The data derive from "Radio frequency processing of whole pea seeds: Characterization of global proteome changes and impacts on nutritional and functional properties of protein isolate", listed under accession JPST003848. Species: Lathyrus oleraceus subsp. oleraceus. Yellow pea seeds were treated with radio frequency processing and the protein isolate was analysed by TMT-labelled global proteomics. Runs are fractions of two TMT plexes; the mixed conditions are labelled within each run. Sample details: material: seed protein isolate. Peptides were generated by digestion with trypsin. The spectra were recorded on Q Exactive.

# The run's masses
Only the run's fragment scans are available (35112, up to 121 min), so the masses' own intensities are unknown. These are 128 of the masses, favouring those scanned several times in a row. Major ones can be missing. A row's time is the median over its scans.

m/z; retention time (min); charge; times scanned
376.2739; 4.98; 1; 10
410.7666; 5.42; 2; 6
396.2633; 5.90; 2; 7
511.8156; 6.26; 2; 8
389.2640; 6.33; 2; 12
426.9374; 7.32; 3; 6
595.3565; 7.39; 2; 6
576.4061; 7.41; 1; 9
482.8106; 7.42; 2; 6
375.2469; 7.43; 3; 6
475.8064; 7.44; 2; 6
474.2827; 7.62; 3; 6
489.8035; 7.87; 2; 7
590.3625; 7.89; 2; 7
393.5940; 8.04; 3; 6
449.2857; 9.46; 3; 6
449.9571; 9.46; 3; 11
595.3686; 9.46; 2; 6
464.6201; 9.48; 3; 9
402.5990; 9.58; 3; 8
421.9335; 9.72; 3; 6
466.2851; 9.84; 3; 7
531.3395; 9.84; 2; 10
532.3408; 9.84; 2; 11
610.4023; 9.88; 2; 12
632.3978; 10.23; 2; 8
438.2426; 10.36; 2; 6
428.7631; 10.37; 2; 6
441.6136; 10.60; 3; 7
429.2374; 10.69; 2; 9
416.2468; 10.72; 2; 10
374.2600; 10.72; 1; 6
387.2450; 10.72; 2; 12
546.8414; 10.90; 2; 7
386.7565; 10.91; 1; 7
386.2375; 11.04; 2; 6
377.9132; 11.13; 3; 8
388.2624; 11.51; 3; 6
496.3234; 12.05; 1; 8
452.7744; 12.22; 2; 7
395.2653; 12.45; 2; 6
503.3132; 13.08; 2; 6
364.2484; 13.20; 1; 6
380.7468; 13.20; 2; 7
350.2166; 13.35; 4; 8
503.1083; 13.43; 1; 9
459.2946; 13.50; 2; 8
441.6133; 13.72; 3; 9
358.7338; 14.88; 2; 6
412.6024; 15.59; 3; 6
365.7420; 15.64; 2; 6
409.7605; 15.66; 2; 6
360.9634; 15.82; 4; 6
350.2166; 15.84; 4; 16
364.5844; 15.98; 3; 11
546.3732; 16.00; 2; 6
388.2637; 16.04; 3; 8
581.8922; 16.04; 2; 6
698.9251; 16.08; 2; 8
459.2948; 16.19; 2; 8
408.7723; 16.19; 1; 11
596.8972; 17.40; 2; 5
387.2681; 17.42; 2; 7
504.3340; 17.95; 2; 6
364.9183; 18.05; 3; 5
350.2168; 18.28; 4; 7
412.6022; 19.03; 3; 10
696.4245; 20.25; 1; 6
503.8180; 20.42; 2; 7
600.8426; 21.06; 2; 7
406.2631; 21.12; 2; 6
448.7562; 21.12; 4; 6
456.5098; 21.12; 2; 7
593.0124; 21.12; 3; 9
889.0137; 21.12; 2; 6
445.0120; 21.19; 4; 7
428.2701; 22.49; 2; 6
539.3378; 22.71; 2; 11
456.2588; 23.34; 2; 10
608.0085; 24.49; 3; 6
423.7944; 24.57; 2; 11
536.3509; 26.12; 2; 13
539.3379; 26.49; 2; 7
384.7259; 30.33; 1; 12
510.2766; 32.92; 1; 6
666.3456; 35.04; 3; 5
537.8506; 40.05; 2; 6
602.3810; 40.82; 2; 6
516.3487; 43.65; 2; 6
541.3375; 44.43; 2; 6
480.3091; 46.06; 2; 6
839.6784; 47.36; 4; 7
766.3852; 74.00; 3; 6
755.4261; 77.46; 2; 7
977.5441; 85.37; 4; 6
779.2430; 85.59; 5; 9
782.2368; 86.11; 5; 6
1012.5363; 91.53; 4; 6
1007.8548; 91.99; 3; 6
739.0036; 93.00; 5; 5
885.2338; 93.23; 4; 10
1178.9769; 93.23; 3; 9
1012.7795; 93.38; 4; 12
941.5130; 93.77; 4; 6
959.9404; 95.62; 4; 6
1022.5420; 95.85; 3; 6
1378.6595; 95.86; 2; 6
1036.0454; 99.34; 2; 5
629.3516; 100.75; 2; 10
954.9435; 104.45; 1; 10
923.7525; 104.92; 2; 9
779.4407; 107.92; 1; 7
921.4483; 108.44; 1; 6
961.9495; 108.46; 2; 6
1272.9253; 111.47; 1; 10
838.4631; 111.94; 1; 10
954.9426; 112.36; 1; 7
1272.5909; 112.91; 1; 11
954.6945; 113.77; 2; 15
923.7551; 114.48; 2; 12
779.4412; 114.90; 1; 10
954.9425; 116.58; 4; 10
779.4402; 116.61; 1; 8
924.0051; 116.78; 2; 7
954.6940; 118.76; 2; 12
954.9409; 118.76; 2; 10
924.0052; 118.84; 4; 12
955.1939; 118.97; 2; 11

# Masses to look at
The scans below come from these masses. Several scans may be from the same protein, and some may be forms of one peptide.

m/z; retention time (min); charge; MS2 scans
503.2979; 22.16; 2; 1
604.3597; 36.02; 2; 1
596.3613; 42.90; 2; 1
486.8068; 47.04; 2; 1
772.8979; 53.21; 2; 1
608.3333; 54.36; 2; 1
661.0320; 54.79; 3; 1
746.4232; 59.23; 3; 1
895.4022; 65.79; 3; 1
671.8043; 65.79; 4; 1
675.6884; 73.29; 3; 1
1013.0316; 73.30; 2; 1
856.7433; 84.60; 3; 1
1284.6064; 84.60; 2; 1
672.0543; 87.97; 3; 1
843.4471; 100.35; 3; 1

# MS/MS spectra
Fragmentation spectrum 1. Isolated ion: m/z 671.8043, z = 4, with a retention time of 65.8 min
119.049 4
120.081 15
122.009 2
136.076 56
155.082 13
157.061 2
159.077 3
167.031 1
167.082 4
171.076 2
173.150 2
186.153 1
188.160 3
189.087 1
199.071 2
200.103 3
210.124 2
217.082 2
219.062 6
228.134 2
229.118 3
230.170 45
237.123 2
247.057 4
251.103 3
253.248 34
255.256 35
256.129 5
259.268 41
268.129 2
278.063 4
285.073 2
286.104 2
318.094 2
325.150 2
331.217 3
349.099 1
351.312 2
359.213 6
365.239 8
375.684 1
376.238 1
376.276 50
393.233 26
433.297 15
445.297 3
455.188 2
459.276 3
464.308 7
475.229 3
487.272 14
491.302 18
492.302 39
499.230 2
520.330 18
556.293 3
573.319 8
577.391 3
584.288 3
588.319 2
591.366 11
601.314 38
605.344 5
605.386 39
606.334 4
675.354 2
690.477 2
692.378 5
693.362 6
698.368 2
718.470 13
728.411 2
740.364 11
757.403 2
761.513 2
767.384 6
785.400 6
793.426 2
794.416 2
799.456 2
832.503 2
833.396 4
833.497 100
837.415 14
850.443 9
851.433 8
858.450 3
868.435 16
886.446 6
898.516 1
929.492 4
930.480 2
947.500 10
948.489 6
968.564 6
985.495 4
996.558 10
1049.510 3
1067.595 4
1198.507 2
Best candidate: [+229.1629]-EQNPSTYC[+45.9877]QASSEFPC[+45.9877]ASGK[+229.1629], probability 90%
Labelled peaks: {"immonium Y": 136.076, "y1+": 376.276, "tag ion": 230.170, "b3+": 601.314, "y3+": 520.330, "b6-H2O+": 868.435, "immonium F": 120.081, "y2+": 433.297, "b2+": 487.272, "y6+": 837.415, "y4+": 591.366, "y5+": 740.364, "a3+": 573.319, "b1+": 359.213, "b5+": 785.400, "b5-H2O+": 767.384, "b6+": 886.446, "a6+": 858.450, "b7+": 1049.510, "a2+": 459.276, "a1+": 331.217, "b3-NH3+": 584.288, "b4+": 698.368, "internal PC[+45.9877]A": 318.094, "b8+": 1198.507, "a5+": 757.403, "internal C[+45.9877]QA": 349.099}
Probable second peptide in the scan: (+229.16)-YVLLDYAPGTSNDK(+229.16), charge 3, m/z 672.04; its peaks: y2+ 491.302, b2+ 492.302, y3+ 605.344, b3+ 605.386, y4+ 692.378, b4+ 718.470, y5+ 793.426, b5+ 833.497, y6+ 850.443, y7+ 947.500, b6+ 996.558, b7+ 1067.595

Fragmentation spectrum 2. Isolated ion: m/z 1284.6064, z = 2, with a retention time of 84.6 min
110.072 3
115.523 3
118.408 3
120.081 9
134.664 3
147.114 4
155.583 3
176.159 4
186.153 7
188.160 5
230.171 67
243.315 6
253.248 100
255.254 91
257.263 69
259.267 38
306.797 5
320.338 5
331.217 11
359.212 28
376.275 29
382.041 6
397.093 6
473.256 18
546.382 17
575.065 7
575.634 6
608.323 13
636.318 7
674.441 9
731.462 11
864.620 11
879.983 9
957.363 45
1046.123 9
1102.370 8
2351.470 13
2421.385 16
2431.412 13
Best candidate: [+229.1629]-ENYGC[+45.9877]DVVC[+45.9877]FTADVGQGIK[+229.1629], probability 90%
Labelled peaks: {"tag ion": 230.171, "b6+": 957.363, "y1+": 376.275, "b1+": 359.212, "b2+": 473.256, "y3+": 546.382, "a3+": 608.323, "a1+": 331.217, "y5+": 731.462, "y4+": 674.441, "immonium F": 120.081, "b3+": 636.318}

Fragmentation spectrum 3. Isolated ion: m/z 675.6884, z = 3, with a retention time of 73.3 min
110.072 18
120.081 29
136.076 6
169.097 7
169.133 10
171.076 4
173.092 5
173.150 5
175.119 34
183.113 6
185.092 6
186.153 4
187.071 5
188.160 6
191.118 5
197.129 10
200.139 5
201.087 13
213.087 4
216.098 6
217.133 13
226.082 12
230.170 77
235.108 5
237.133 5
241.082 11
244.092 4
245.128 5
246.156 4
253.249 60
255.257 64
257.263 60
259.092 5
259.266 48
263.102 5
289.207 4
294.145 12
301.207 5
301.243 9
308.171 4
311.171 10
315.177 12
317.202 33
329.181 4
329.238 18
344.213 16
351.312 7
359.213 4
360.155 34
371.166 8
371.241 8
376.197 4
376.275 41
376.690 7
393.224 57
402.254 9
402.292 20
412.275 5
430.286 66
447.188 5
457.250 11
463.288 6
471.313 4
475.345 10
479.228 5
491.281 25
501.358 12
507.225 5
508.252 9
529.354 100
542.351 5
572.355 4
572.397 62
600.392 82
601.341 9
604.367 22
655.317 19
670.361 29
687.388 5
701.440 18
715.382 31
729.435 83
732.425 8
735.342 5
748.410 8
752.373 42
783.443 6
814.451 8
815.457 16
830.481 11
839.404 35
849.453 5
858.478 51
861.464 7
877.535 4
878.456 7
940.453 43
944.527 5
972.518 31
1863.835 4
Best candidate: (+229.16)-SIVAEENLTSPFDFAR, probability 99%
Labelled peaks: {"b3+": 529.354, "b5+": 729.435, "b4+": 600.392, "tag ion": 230.170, "b2+": 430.286, "a4+": 572.397, "y3+": 393.224, "b6+": 858.478, "y8+": 940.453, "y6+": 752.373, "y7+": 839.404, "y1+": 175.119, "internal PFD": 360.155, "b1+": 317.202, "b7+": 972.518, "immonium F": 120.081, "a2+": 402.292, "y5+": 655.317, "a5+": 701.440, "internal PF-CO": 217.133, "internal AE": 201.087, "a3+": 501.358, "internal EN-H2O": 226.082, "internal EE-H2O": 241.082, "a6+": 830.481, "internal NLT-H2O": 311.171, "y4+": 508.252, "y6++": 376.690, "internal EN-CO": 216.098, "internal SP": 185.092, "internal PF": 245.128, "internal EE": 259.092, "internal FD": 263.102, "internal PFDF": 507.225, "y6-NH3+": 735.342, "a7+": 944.527, "internal AE-CO": 173.092, "internal FD-CO": 235.108, "internal SPFD": 447.188, "b2-H2O+": 412.275, "y3-NH3+": 376.197, "a1+": 289.207, "y2+": 246.156, "internal NLT": 329.181, "internal EN": 244.092}

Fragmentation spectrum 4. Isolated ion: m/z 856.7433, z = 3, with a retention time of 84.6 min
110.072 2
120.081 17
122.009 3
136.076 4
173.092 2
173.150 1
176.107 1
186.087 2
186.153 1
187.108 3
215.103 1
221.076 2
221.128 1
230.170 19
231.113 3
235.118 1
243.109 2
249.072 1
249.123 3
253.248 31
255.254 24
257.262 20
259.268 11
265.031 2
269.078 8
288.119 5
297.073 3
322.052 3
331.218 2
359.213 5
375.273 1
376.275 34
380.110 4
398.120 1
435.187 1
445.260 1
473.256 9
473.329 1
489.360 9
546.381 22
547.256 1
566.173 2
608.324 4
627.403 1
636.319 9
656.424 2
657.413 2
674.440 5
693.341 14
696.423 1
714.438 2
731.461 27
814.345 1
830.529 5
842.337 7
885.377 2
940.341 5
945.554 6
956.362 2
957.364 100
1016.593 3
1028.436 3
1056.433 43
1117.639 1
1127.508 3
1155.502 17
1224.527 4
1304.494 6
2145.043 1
Same neutral mass as scan 2, in a different charge state and at about the same time. Shared peaks include scan 2's b1+, b2+, b3+, b6+, y1+, y3+, y4+ and y5+.
Best candidate: [+229.1629]-ENYGC[+45.9877]DVVC[+45.9877]FTADVGQGIK[+229.1629], probability 90%
Labelled peaks: {"b6+": 957.364, "b7+": 1056.433, "y1+": 376.275, "y5+": 731.461, "y3+": 546.381, "tag ion": 230.170, "b8+": 1155.502, "immonium F": 120.081, "b4+": 693.341, "y2+": 489.360, "b3+": 636.319, "b2+": 473.256, "internal C[+45.9877]F-CO": 269.078, "b5+": 842.337, "y7+": 945.554, "b9+": 1304.494, "y6+": 830.529, "internal TAD": 288.119, "b1+": 359.213, "b6-NH3+": 940.341, "y4+": 674.440, "a3+": 608.324, "internal C[+45.9877]FT-H2O": 380.110, "immonium Y": 136.076, "a7+": 1028.436, "internal FT-H2O": 231.113, "internal DV-CO": 187.108, "a8+": 1127.508, "internal GC[+45.9877]D": 322.052, "internal FT": 249.123, "y8+": 1016.593, "internal C[+45.9877]F": 297.073, "y4-NH3+": 657.413, "internal GQ": 186.087, "internal TA": 173.092, "a1+": 331.218, "internal C[+45.9877]D": 265.031, "y5-NH3+": 714.438, "internal GQG": 243.109, "internal VC[+45.9877]-CO": 221.076, "internal FT-CO": 221.128, "internal C[+45.9877]FT": 398.120, "a2+": 445.260, "internal VC[+45.9877]": 249.072, "internal DV": 215.103, "y9+": 1117.639, "internal FTAD": 435.187, "a5+": 814.345}

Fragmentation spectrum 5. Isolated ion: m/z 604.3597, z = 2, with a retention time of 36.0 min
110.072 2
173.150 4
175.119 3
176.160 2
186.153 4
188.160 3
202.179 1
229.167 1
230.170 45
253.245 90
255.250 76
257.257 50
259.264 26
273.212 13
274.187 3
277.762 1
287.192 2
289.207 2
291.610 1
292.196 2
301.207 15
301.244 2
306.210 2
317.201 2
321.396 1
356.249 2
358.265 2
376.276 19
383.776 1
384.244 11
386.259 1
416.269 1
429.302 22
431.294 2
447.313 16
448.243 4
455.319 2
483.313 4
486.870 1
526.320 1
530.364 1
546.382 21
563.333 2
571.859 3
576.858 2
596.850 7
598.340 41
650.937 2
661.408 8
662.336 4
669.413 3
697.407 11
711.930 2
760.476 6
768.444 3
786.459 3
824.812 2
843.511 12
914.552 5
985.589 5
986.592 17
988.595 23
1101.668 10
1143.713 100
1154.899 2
Best candidate: (+229.16)-AM(+15.99)VDVAK(+229.16), probability 90%
Labelled peaks: {"tag ion": 230.170, "b4-CH4SO+": 598.340, "y2-H2O+": 429.302, "y3+": 546.382, "y1+": 376.276, "y2+": 447.313, "b1+": 301.207, "a1+": 273.212, "y6-CH4SO+": 843.511, "b5-CH4SO+": 697.407, "b2-CH4SO+": 384.244, "y4+": 661.408, "y5+": 760.476, "b3-CH4SO+": 483.313, "b4+": 662.336, "b2+": 448.243, "b6-CH4SO+": 768.444, "y1-H2O+": 358.265}

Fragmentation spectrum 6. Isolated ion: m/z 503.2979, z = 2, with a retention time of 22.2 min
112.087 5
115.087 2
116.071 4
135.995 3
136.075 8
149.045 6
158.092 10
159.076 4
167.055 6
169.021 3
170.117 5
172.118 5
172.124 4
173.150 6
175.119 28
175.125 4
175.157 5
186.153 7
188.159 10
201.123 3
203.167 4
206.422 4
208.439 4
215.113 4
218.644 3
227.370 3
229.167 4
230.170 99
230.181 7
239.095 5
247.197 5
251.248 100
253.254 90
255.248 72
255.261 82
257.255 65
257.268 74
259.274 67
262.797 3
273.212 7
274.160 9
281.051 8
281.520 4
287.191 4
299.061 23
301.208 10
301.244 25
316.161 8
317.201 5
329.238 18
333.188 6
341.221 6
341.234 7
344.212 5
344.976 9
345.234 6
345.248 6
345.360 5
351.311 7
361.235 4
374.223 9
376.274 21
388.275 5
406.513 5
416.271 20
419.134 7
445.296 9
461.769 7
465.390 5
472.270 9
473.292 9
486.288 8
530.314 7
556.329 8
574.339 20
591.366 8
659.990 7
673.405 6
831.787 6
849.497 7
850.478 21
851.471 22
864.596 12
Best candidate: (+229.16)-GSVTVTGR, probability 90%
Labelled peaks: {"tag ion": 230.170, "y1+": 175.119, "b4+": 574.339, "y1-NH3+": 158.092, "b2+": 374.223, "b3+": 473.292, "a3+": 445.296, "b4-H2O+": 556.329, "y3-NH3+": 316.161, "b5+": 673.405, "y3+": 333.188, "immonium R-NH3": 112.087, "b1+": 287.191, "y2-NH3+": 215.113}

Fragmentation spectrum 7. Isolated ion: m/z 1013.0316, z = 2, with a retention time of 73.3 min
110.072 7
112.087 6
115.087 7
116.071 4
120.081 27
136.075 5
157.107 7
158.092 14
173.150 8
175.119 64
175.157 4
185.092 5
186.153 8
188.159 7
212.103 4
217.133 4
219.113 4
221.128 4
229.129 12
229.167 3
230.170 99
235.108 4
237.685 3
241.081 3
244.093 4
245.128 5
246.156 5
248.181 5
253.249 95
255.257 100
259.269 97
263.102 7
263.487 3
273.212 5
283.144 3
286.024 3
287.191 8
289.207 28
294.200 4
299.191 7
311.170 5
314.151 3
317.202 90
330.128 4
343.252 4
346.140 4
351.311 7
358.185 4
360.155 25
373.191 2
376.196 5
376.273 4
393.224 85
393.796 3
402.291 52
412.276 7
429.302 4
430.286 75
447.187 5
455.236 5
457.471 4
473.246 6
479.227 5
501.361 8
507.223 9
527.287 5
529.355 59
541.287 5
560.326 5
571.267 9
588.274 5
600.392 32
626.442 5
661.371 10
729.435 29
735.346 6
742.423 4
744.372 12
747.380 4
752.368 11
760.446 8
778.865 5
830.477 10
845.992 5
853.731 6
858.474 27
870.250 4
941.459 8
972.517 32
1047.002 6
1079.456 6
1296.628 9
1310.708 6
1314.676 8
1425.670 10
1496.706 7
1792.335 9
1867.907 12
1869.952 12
The same neutral mass as scan 3, at another charge and at about the same time. The peaks in common include that scan's b4+, b5+, b6+, b7+, y1+, y2+, y3+ and y6+.
Best candidate: (+229.16)-SIVAEENLTSPFDFAR, probability 99%
Labelled peaks: {"tag ion": 230.170, "b1+": 317.202, "y3+": 393.224, "b2+": 430.286, "y1+": 175.119, "b3+": 529.355, "a2+": 402.291, "b4+": 600.392, "b7+": 972.517, "b5+": 729.435, "a1+": 289.207, "immonium F": 120.081, "b6+": 858.474, "internal PFD": 360.155, "y1-NH3+": 158.092, "y2-NH3+": 229.129, "y6+": 752.368, "a6+": 830.477, "y12+": 1425.670, "internal PFDF": 507.223, "y11+": 1296.628, "a3+": 501.361, "y13+": 1496.706, "b2-H2O+": 412.276, "y1-H2O+": 157.107, "internal FD": 263.102, "y6-NH3+": 735.346, "immonium R-NH3": 112.087, "internal SP": 185.092, "internal SPFD": 447.187, "internal PF": 245.128, "y3-NH3+": 376.196, "y2+": 246.156, "internal FA": 219.113, "internal PF-CO": 217.133, "internal EN": 244.093, "internal FD-CO": 235.108, "internal AEE": 330.128}

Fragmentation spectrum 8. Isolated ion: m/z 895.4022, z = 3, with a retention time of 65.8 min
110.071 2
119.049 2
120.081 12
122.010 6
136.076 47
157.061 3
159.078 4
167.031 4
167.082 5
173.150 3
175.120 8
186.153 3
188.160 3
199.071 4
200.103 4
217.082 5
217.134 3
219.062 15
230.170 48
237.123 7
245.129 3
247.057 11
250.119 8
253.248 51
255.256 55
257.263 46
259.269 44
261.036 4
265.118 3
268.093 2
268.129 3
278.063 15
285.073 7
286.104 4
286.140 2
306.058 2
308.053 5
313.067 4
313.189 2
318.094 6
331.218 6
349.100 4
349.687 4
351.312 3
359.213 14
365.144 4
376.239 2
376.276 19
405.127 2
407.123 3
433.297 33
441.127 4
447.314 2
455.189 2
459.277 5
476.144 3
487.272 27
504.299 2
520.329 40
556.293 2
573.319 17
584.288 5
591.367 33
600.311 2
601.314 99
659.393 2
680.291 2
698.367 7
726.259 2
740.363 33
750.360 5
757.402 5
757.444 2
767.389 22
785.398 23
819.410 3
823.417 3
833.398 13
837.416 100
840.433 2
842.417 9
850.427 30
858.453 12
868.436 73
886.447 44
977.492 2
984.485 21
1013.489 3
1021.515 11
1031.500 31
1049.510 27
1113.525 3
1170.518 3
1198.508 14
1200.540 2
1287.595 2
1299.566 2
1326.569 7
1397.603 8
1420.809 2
The same neutral mass as scan 1, at another charge and at about the same time. The peaks in common include scan 1's b7+, b8+, y1+, y2+, y3+, y4+, y5+ and y6+.
Best candidate: [+229.1629]-EQNPSTYC[+45.9877]QASSEFPC[+45.9877]ASGK[+229.1629], probability 90%
Labelled peaks: {"y6+": 837.416, "b3+": 601.314, "b6-H2O+": 868.436, "tag ion": 230.170, "immonium Y": 136.076, "b6+": 886.447, "y3+": 520.329, "y4+": 591.367, "y5+": 740.363, "y2+": 433.297, "b7-H2O+": 1031.500, "b2+": 487.272, "b7+": 1049.510, "b5+": 785.398, "b5-H2O+": 767.389, "y7+": 984.485, "y1+": 376.276, "a3+": 573.319, "internal PC[+45.9877]-CO": 219.062, "internal C[+45.9877]Q": 278.063, "b1+": 359.213, "b8+": 1198.508, "a6+": 858.453, "immonium F": 120.081, "a7+": 1021.515, "internal PC[+45.9877]": 247.057, "b10+": 1397.603, "b4+": 698.367, "b9+": 1326.569, "internal TY-CO": 237.123, "internal YC[+45.9877]-CO": 285.073, "internal PC[+45.9877]A": 318.094, "a1+": 331.218, "a2+": 459.277, "internal SE": 217.082, "b3-NH3+": 584.288, "a5+": 757.402, "internal YC[+45.9877]": 313.067, "internal SE-H2O": 199.071, "internal AS": 159.078, "internal QA": 200.103, "internal YC[+45.9877]Q": 441.127, "internal C[+45.9877]QA": 349.100, "internal PST-H2O": 268.129, "internal TY": 265.118, "internal FP-CO": 217.134, "internal FP": 245.129, "y8+": 1113.525, "a8+": 1170.518, "y6-H2O+": 819.410, "internal PSTYC[+45.9877]Q": 726.259, "y10+": 1287.595, "internal PST": 286.140, "internal PC[+45.9877]AS": 405.127}

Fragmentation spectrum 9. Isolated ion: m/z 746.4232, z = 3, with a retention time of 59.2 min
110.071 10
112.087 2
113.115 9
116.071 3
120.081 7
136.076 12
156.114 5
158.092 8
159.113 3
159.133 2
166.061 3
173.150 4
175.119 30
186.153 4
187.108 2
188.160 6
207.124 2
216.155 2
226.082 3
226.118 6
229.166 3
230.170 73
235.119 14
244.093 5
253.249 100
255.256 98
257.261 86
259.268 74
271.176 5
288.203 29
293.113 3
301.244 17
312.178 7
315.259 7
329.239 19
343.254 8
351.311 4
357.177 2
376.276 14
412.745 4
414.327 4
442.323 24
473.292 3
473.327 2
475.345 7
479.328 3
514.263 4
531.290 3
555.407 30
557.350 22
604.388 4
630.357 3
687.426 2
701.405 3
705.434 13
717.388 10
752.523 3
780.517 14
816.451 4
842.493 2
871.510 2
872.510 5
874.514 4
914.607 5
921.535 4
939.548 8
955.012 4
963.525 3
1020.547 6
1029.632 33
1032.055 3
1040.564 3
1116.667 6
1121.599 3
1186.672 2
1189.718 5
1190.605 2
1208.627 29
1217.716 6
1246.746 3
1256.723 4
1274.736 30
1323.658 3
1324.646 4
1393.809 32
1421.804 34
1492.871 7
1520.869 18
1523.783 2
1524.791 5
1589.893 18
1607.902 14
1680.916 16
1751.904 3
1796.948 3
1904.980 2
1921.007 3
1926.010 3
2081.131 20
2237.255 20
Best candidate: (+229.16)-VLDK(+229.16)DSTGFVSVNELR, probability 99%
Labelled peaks: {"tag ion": 230.170, "b9+": 1421.804, "b5+": 1029.632, "a9+": 1393.809, "b8+": 1274.736, "y1+": 175.119, "y11+": 1208.627, "y2+": 288.203, "b2+": 442.323, "b3+": 557.350, "p+": 2237.255, "b1+": 329.239, "b11-H2O+": 1589.893, "b10+": 1520.869, "a1+": 301.244, "y13+": 1680.916, "b11+": 1607.902, "y6+": 717.388, "y1-NH3+": 158.092, "immonium F": 120.081, "a10+": 1492.871, "b7+": 1217.716, "b6+": 1116.667, "y9+": 1020.547, "y2-NH3+": 271.176, "a7+": 1189.718, "b4+": 914.607, "y4-NH3+": 514.263, "y15++": 955.012, "b8-H2O+": 1256.723, "y7+": 816.451, "a2+": 414.327, "y10+": 1121.599, "y12+": 1323.658, "a8+": 1246.746, "y8+": 963.525, "internal LDK(+229.16)D": 701.405, "y4+": 531.290, "y5+": 630.357, "internal NEL": 357.177, "immonium R-NH3": 112.087, "y11-H2O+": 1190.605}

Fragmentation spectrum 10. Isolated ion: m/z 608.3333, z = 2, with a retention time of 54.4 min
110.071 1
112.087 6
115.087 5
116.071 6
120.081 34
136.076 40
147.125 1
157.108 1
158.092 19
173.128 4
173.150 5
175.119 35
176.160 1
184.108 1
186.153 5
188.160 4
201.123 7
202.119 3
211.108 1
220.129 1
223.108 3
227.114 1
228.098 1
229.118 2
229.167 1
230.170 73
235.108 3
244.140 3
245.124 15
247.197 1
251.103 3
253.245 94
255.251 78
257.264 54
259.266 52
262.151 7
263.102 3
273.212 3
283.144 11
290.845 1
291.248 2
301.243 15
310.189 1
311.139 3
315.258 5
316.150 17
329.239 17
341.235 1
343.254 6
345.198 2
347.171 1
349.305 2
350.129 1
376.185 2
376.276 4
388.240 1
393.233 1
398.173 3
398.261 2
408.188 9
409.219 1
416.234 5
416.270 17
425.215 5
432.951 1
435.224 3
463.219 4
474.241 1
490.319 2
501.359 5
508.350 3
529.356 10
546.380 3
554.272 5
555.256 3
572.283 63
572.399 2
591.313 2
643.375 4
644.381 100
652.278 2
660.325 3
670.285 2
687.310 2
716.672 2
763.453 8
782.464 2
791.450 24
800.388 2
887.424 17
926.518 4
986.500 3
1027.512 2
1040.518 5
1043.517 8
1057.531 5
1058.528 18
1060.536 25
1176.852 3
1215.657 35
Best candidate: (+229.16)-VSLDFYSR, probability 99%
Labelled peaks: {"b4+": 644.381, "tag ion": 230.170, "y4+": 572.283, "immonium Y": 136.076, "y1+": 175.119, "p+": 1215.657, "immonium F": 120.081, "b5+": 791.450, "y1-NH3+": 158.092, "internal SLD": 316.150, "y7+": 887.424, "b1+": 329.239, "b2+": 416.270, "y2-NH3+": 245.124, "a1+": 301.243, "internal FY-CO": 283.144, "b3+": 529.356, "y3-NH3+": 408.188, "a5+": 763.453, "y2+": 262.151, "internal SL": 201.123, "immonium R-NH3": 112.087, "y3+": 425.215, "a3+": 501.359, "y4-H2O+": 554.272, "internal SL-CO": 173.128, "internal SLDF": 463.219, "internal DF-CO": 235.108, "y2-H2O+": 244.140, "y4-NH3+": 555.256, "internal YS": 251.103, "internal DF": 263.102, "internal YS-CO": 223.108, "internal FYS": 398.173, "internal FY": 311.139, "y6+": 800.388, "y5+": 687.310, "internal LD": 229.118, "y5-NH3+": 670.285, "b2-H2O+": 398.261, "internal LDF": 376.185, "y1-H2O+": 157.108}

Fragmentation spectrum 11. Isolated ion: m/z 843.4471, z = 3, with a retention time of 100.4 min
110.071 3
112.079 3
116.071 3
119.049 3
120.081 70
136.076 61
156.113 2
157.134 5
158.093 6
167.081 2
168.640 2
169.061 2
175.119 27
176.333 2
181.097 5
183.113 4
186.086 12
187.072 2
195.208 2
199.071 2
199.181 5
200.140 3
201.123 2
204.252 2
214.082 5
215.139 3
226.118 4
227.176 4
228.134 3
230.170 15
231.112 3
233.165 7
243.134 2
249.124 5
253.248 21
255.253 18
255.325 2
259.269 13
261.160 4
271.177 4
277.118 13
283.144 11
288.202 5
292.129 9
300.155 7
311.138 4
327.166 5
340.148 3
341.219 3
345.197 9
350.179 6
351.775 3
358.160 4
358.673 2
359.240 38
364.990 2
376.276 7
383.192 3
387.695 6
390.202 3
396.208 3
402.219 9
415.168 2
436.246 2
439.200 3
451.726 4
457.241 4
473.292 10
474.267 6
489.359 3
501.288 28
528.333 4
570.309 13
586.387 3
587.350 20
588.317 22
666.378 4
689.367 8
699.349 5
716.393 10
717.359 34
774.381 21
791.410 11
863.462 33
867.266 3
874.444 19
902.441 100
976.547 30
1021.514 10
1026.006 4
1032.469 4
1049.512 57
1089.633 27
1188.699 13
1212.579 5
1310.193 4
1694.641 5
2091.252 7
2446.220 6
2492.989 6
Best candidate: (+229.16)-DGVSEGQFYQVLLFELDAIR, probability 99%
Labelled peaks: {"b7+": 902.441, "immonium F": 120.081, "immonium Y": 136.076, "b8+": 1049.512, "y3+": 359.240, "b5+": 717.359, "y7+": 863.462, "y8+": 976.547, "b3+": 501.288, "y9+": 1089.633, "y1+": 175.119, "b4+": 588.317, "b6+": 774.381, "y5+": 587.350, "a7+": 874.444, "tag ion": 230.170, "b4-H2O+": 570.309, "internal FE": 277.118, "y10+": 1188.699, "internal GQ": 186.086, "internal FY-CO": 283.144, "a8+": 1021.514, "a3+": 473.292, "y6+": 716.393, "internal YQ": 292.129, "b2+": 402.219, "b1+": 345.197, "a5+": 689.367, "internal LDA": 300.155, "internal LF-CO": 233.165, "y4+": 474.267, "y1-NH3+": 158.093, "internal LL-CO": 199.181, "y2+": 288.202, "b9+": 1212.579, "b5-H2O+": 699.349, "internal FE-CO": 249.124, "internal LL": 227.176, "internal ELD": 358.160, "internal FY": 311.138, "y4-NH3+": 457.241, "internal LF": 261.160, "y2-NH3+": 271.177, "internal QFY": 439.200, "internal ELD-H2O": 340.148, "internal LFE": 390.202, "internal EL-CO": 215.139, "internal QV-CO": 200.140, "internal QVL": 341.219, "internal QV": 228.134, "internal EG": 187.072, "internal EL": 243.134, "internal EG-H2O": 169.061}

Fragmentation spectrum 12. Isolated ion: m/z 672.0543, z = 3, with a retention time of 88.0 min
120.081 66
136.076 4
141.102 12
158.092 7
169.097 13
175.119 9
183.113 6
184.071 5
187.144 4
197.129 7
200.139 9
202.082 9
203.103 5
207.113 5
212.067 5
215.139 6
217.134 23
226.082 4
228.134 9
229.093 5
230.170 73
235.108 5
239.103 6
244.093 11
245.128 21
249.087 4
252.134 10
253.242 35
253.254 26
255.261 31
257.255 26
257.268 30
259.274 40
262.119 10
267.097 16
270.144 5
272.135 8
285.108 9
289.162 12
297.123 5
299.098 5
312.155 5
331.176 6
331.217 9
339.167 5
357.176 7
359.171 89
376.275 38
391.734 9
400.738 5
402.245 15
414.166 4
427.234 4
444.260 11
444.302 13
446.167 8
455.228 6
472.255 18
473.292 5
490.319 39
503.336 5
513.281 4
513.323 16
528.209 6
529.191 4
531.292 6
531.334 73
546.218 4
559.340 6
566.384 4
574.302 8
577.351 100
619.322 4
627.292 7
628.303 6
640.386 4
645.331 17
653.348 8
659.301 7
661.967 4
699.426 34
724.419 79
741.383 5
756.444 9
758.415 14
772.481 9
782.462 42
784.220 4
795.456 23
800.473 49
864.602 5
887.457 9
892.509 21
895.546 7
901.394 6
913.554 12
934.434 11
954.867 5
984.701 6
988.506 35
Best candidate: (+229.16)-TLSPATLLTELNEIGGR, probability 99%
Labelled peaks: {"b3+": 531.334, "tag ion": 230.170, "b6+": 800.473, "b6-H2O+": 782.462, "y9+": 988.506, "b5+": 699.426, "y6+": 645.331, "b3-H2O+": 513.323, "y4+": 402.245, "y7+": 758.415, "b2+": 444.302, "y3+": 289.162, "b7+": 913.554, "internal PAT-H2O": 252.134, "y1+": 175.119, "b1+": 331.217, "a6+": 772.481, "y8+": 887.457, "internal IGG": 228.134, "y3-NH3+": 272.135, "y1-NH3+": 158.092, "b7-H2O+": 895.546, "internal ELN": 357.176, "y5+": 531.292, "y6-NH3+": 628.303, "a3+": 503.336, "y7-NH3+": 741.383, "internal ELN-H2O": 339.167, "internal PAT": 270.144, "y5-H2O+": 513.281}

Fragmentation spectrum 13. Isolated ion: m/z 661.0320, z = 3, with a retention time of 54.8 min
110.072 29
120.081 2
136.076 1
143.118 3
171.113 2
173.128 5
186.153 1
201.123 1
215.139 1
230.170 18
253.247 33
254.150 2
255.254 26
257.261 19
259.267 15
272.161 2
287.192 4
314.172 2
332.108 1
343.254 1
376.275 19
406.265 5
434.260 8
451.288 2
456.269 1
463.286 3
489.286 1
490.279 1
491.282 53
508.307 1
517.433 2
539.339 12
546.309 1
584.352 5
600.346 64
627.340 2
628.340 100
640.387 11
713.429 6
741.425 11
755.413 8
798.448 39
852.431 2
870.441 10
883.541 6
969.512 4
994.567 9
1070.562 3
Best candidate: (+229.16)-GFGHIGITVDDTYK(+229.16), probability 99%
Labelled peaks: {"b4+": 628.340, "a4+": 600.346, "b3+": 491.282, "b6+": 798.448, "immonium H": 110.072, "y1+": 376.275, "tag ion": 230.170, "y2+": 539.339, "y3+": 640.387, "b5+": 741.425, "y5+": 870.441, "b8-H2O+": 994.567, "y4+": 755.413, "b2+": 434.260, "a5+": 713.429, "internal TV-CO": 173.128, "a2+": 406.265, "y6+": 969.512, "b1+": 287.192, "a3+": 463.286, "y7+": 1070.562, "internal IG-CO": 143.118, "internal GIT-H2O": 254.150, "immonium F": 120.081, "internal IG": 171.113, "internal GIT": 272.161, "y5-H2O+": 852.431, "internal TV": 201.123, "immonium Y": 136.076, "b7++": 456.269, "internal DDT": 332.108, "internal IT": 215.139}

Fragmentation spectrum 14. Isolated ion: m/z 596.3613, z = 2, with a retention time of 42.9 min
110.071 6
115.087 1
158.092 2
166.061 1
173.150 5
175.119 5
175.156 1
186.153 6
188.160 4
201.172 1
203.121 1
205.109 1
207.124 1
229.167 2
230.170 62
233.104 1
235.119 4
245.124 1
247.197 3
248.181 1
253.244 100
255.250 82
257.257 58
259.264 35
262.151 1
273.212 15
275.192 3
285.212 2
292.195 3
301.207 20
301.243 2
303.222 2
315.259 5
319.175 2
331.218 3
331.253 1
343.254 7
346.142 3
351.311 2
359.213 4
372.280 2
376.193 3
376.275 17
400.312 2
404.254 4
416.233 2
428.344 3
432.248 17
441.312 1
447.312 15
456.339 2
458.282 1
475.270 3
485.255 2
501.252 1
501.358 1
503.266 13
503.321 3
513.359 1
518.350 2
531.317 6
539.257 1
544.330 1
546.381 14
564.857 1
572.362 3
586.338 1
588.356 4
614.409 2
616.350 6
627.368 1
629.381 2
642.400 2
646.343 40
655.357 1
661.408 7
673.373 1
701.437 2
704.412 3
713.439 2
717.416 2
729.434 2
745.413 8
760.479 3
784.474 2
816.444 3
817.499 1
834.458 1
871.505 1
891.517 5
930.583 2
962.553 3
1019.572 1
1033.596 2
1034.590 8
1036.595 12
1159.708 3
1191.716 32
Relative to scan 5, this peptide measures about 16.00 Da lighter. The peaks in common include scan 5's b1+, y1+, y2+, y3+, y4+ and y5+. Moved by the same mass: that scan's b2+ to 432.248, b4+ to 646.343.
Best candidate: (+229.16)-AMVDVAK(+229.16), probability 99%
Labelled peaks: {"tag ion": 230.170, "b4+": 646.343, "p+": 1191.716, "b1+": 301.207, "y1+": 376.275, "b2+": 432.248, "a1+": 273.212, "y2+": 447.312, "y3+": 546.381, "b5+": 745.413, "y4+": 661.408, "b3+": 531.317, "y6+": 891.517, "a2+": 404.254, "b6+": 816.444, "a3+": 503.321, "y5+": 760.479, "internal MVD": 346.142, "a5+": 717.416}

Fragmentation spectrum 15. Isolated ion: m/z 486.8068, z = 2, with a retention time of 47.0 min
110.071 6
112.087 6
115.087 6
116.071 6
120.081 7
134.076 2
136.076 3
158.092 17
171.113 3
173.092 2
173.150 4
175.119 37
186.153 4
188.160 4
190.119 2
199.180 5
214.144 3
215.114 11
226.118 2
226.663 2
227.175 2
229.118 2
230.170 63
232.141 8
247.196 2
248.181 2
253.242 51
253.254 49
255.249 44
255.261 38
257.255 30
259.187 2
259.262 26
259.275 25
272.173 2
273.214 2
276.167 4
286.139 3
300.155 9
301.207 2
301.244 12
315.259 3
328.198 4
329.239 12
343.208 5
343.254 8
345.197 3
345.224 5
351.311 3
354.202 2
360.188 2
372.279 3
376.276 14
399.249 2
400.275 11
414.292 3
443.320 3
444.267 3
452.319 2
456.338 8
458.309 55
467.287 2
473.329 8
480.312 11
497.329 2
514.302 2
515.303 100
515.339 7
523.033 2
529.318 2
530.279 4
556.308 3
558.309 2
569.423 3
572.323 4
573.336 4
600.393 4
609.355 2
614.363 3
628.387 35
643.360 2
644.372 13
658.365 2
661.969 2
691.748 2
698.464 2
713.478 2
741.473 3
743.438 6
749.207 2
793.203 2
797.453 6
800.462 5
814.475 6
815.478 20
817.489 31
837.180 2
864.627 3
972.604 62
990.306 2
Best candidate: (+229.16)-VADLIGR, probability 95%
Labelled peaks: {"b3+": 515.303, "tag ion": 230.170, "p+": 972.604, "y4+": 458.309, "y1+": 175.119, "b4+": 628.387, "y1-NH3+": 158.092, "y6+": 644.372, "a1+": 301.244, "b1+": 329.239, "y2-NH3+": 215.114, "b2+": 400.275, "internal ADL": 300.155, "y2+": 232.141, "immonium R-NH3": 112.087, "y3+": 345.224, "y3-NH3+": 328.198, "y5+": 573.336, "a4+": 600.393, "b5+": 741.473, "y5-NH3+": 556.308, "a2+": 372.279, "a5+": 713.478}

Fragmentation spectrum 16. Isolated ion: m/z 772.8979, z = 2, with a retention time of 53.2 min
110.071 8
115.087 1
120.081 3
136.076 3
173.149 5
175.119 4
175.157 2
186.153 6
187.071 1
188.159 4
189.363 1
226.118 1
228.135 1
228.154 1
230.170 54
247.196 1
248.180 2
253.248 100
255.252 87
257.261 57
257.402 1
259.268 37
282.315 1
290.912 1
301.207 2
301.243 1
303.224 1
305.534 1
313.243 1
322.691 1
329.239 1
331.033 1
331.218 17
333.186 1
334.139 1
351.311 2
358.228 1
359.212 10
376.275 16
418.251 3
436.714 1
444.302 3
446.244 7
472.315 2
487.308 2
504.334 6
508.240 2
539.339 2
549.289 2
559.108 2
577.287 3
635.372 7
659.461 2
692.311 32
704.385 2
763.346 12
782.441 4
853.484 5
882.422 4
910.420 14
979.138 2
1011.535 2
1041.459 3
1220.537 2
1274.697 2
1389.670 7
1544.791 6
Best candidate: (+229.16)-ESMDAFMQK(+229.16), probability 99%
Labelled peaks: {"tag ion": 230.170, "b4+": 692.311, "a1+": 331.218, "y1+": 376.275, "b6+": 910.420, "b5+": 763.346, "b1+": 359.212, "y3+": 635.372, "b2+": 446.244, "y2+": 504.334, "p+": 1544.791, "y5+": 853.484, "a6+": 882.422, "y4+": 782.441, "a2+": 418.251, "b3+": 577.287, "immonium F": 120.081, "b7+": 1041.459, "a3+": 549.289, "y2-NH3+": 487.308, "internal DAF": 334.139}

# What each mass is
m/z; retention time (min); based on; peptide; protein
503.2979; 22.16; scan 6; (+229.16)-GSVTVTGR; argininosuccinate synthase (A0A9D4XBQ5)
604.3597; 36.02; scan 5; (+229.16)-AM(+15.99)VDVAK(+229.16); argininosuccinate synthase (A0A9D4XBQ5)
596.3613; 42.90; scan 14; (+229.16)-AMVDVAK(+229.16); argininosuccinate synthase (A0A9D4XBQ5)
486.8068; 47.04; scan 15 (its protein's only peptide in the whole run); (+229.16)-VADLIGR; Superoxide dismutase copper chaperone (A0A9D5AQ83) (rests on one peptide)
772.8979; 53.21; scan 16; (+229.16)-ESMDAFMQK(+229.16); argininosuccinate synthase (A0A9D4XBQ5)
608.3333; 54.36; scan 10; (+229.16)-VSLDFYSR; Lactoylglutathione lyase (A0A9D4ZYU4)
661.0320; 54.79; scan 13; (+229.16)-GFGHIGITVDDTYK(+229.16); Lactoylglutathione lyase (A0A9D4ZYU4)
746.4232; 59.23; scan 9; (+229.16)-VLDK(+229.16)DSTGFVSVNELR; Calcium-binding protein cml13 (A0A9D5B8R2)
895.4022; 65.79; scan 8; [+229.1629]-EQNPSTYC[+45.9877]QASSEFPC[+45.9877]ASGK[+229.1629]; CHI2
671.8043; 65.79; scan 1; [+229.1629]-EQNPSTYC[+45.9877]QASSEFPC[+45.9877]ASGK[+229.1629]; CHI2
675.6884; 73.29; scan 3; (+229.16)-SIVAEENLTSPFDFAR; Calcium-binding protein cml13 (A0A9D5B8R2)
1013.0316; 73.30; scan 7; (+229.16)-SIVAEENLTSPFDFAR; Calcium-binding protein cml13 (A0A9D5B8R2)
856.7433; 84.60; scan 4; [+229.1629]-ENYGC[+45.9877]DVVC[+45.9877]FTADVGQGIK[+229.1629]; argininosuccinate synthase (A0A9D4XBQ5)
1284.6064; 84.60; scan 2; [+229.1629]-ENYGC[+45.9877]DVVC[+45.9877]FTADVGQGIK[+229.1629]; argininosuccinate synthase (A0A9D4XBQ5)
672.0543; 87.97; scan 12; (+229.16)-TLSPATLLTELNEIGGR; argininosuccinate synthase (A0A9D4XBQ5)
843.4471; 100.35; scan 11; (+229.16)-DGVSEGQFYQVLLFELDAIR; Argonaute 1 (A0A9D5BKD1)

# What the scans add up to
- Scans 2, 4, 5, 6, 12, 14 and 16: 5 peptides of argininosuccinate synthase (KIW84_042023, A0A9D4XBQ5). These scans cover residues 102-120, 179-185, 313-329, 401-409 and 425-432 of its 478 residues.
- Scans 3, 7 and 9: 2 peptides of Calcium-binding protein cml13 (KIW84_025253, A0A9D5B8R2). These scans cover residues 82-97 and 121-136 of its 185 residues.
- Scans 10 and 13: 2 peptides of Lactoylglutathione lyase (KIW84_074612, A0A9D4ZYU4). These scans cover residues 123-130 and 204-217 of its 269 residues.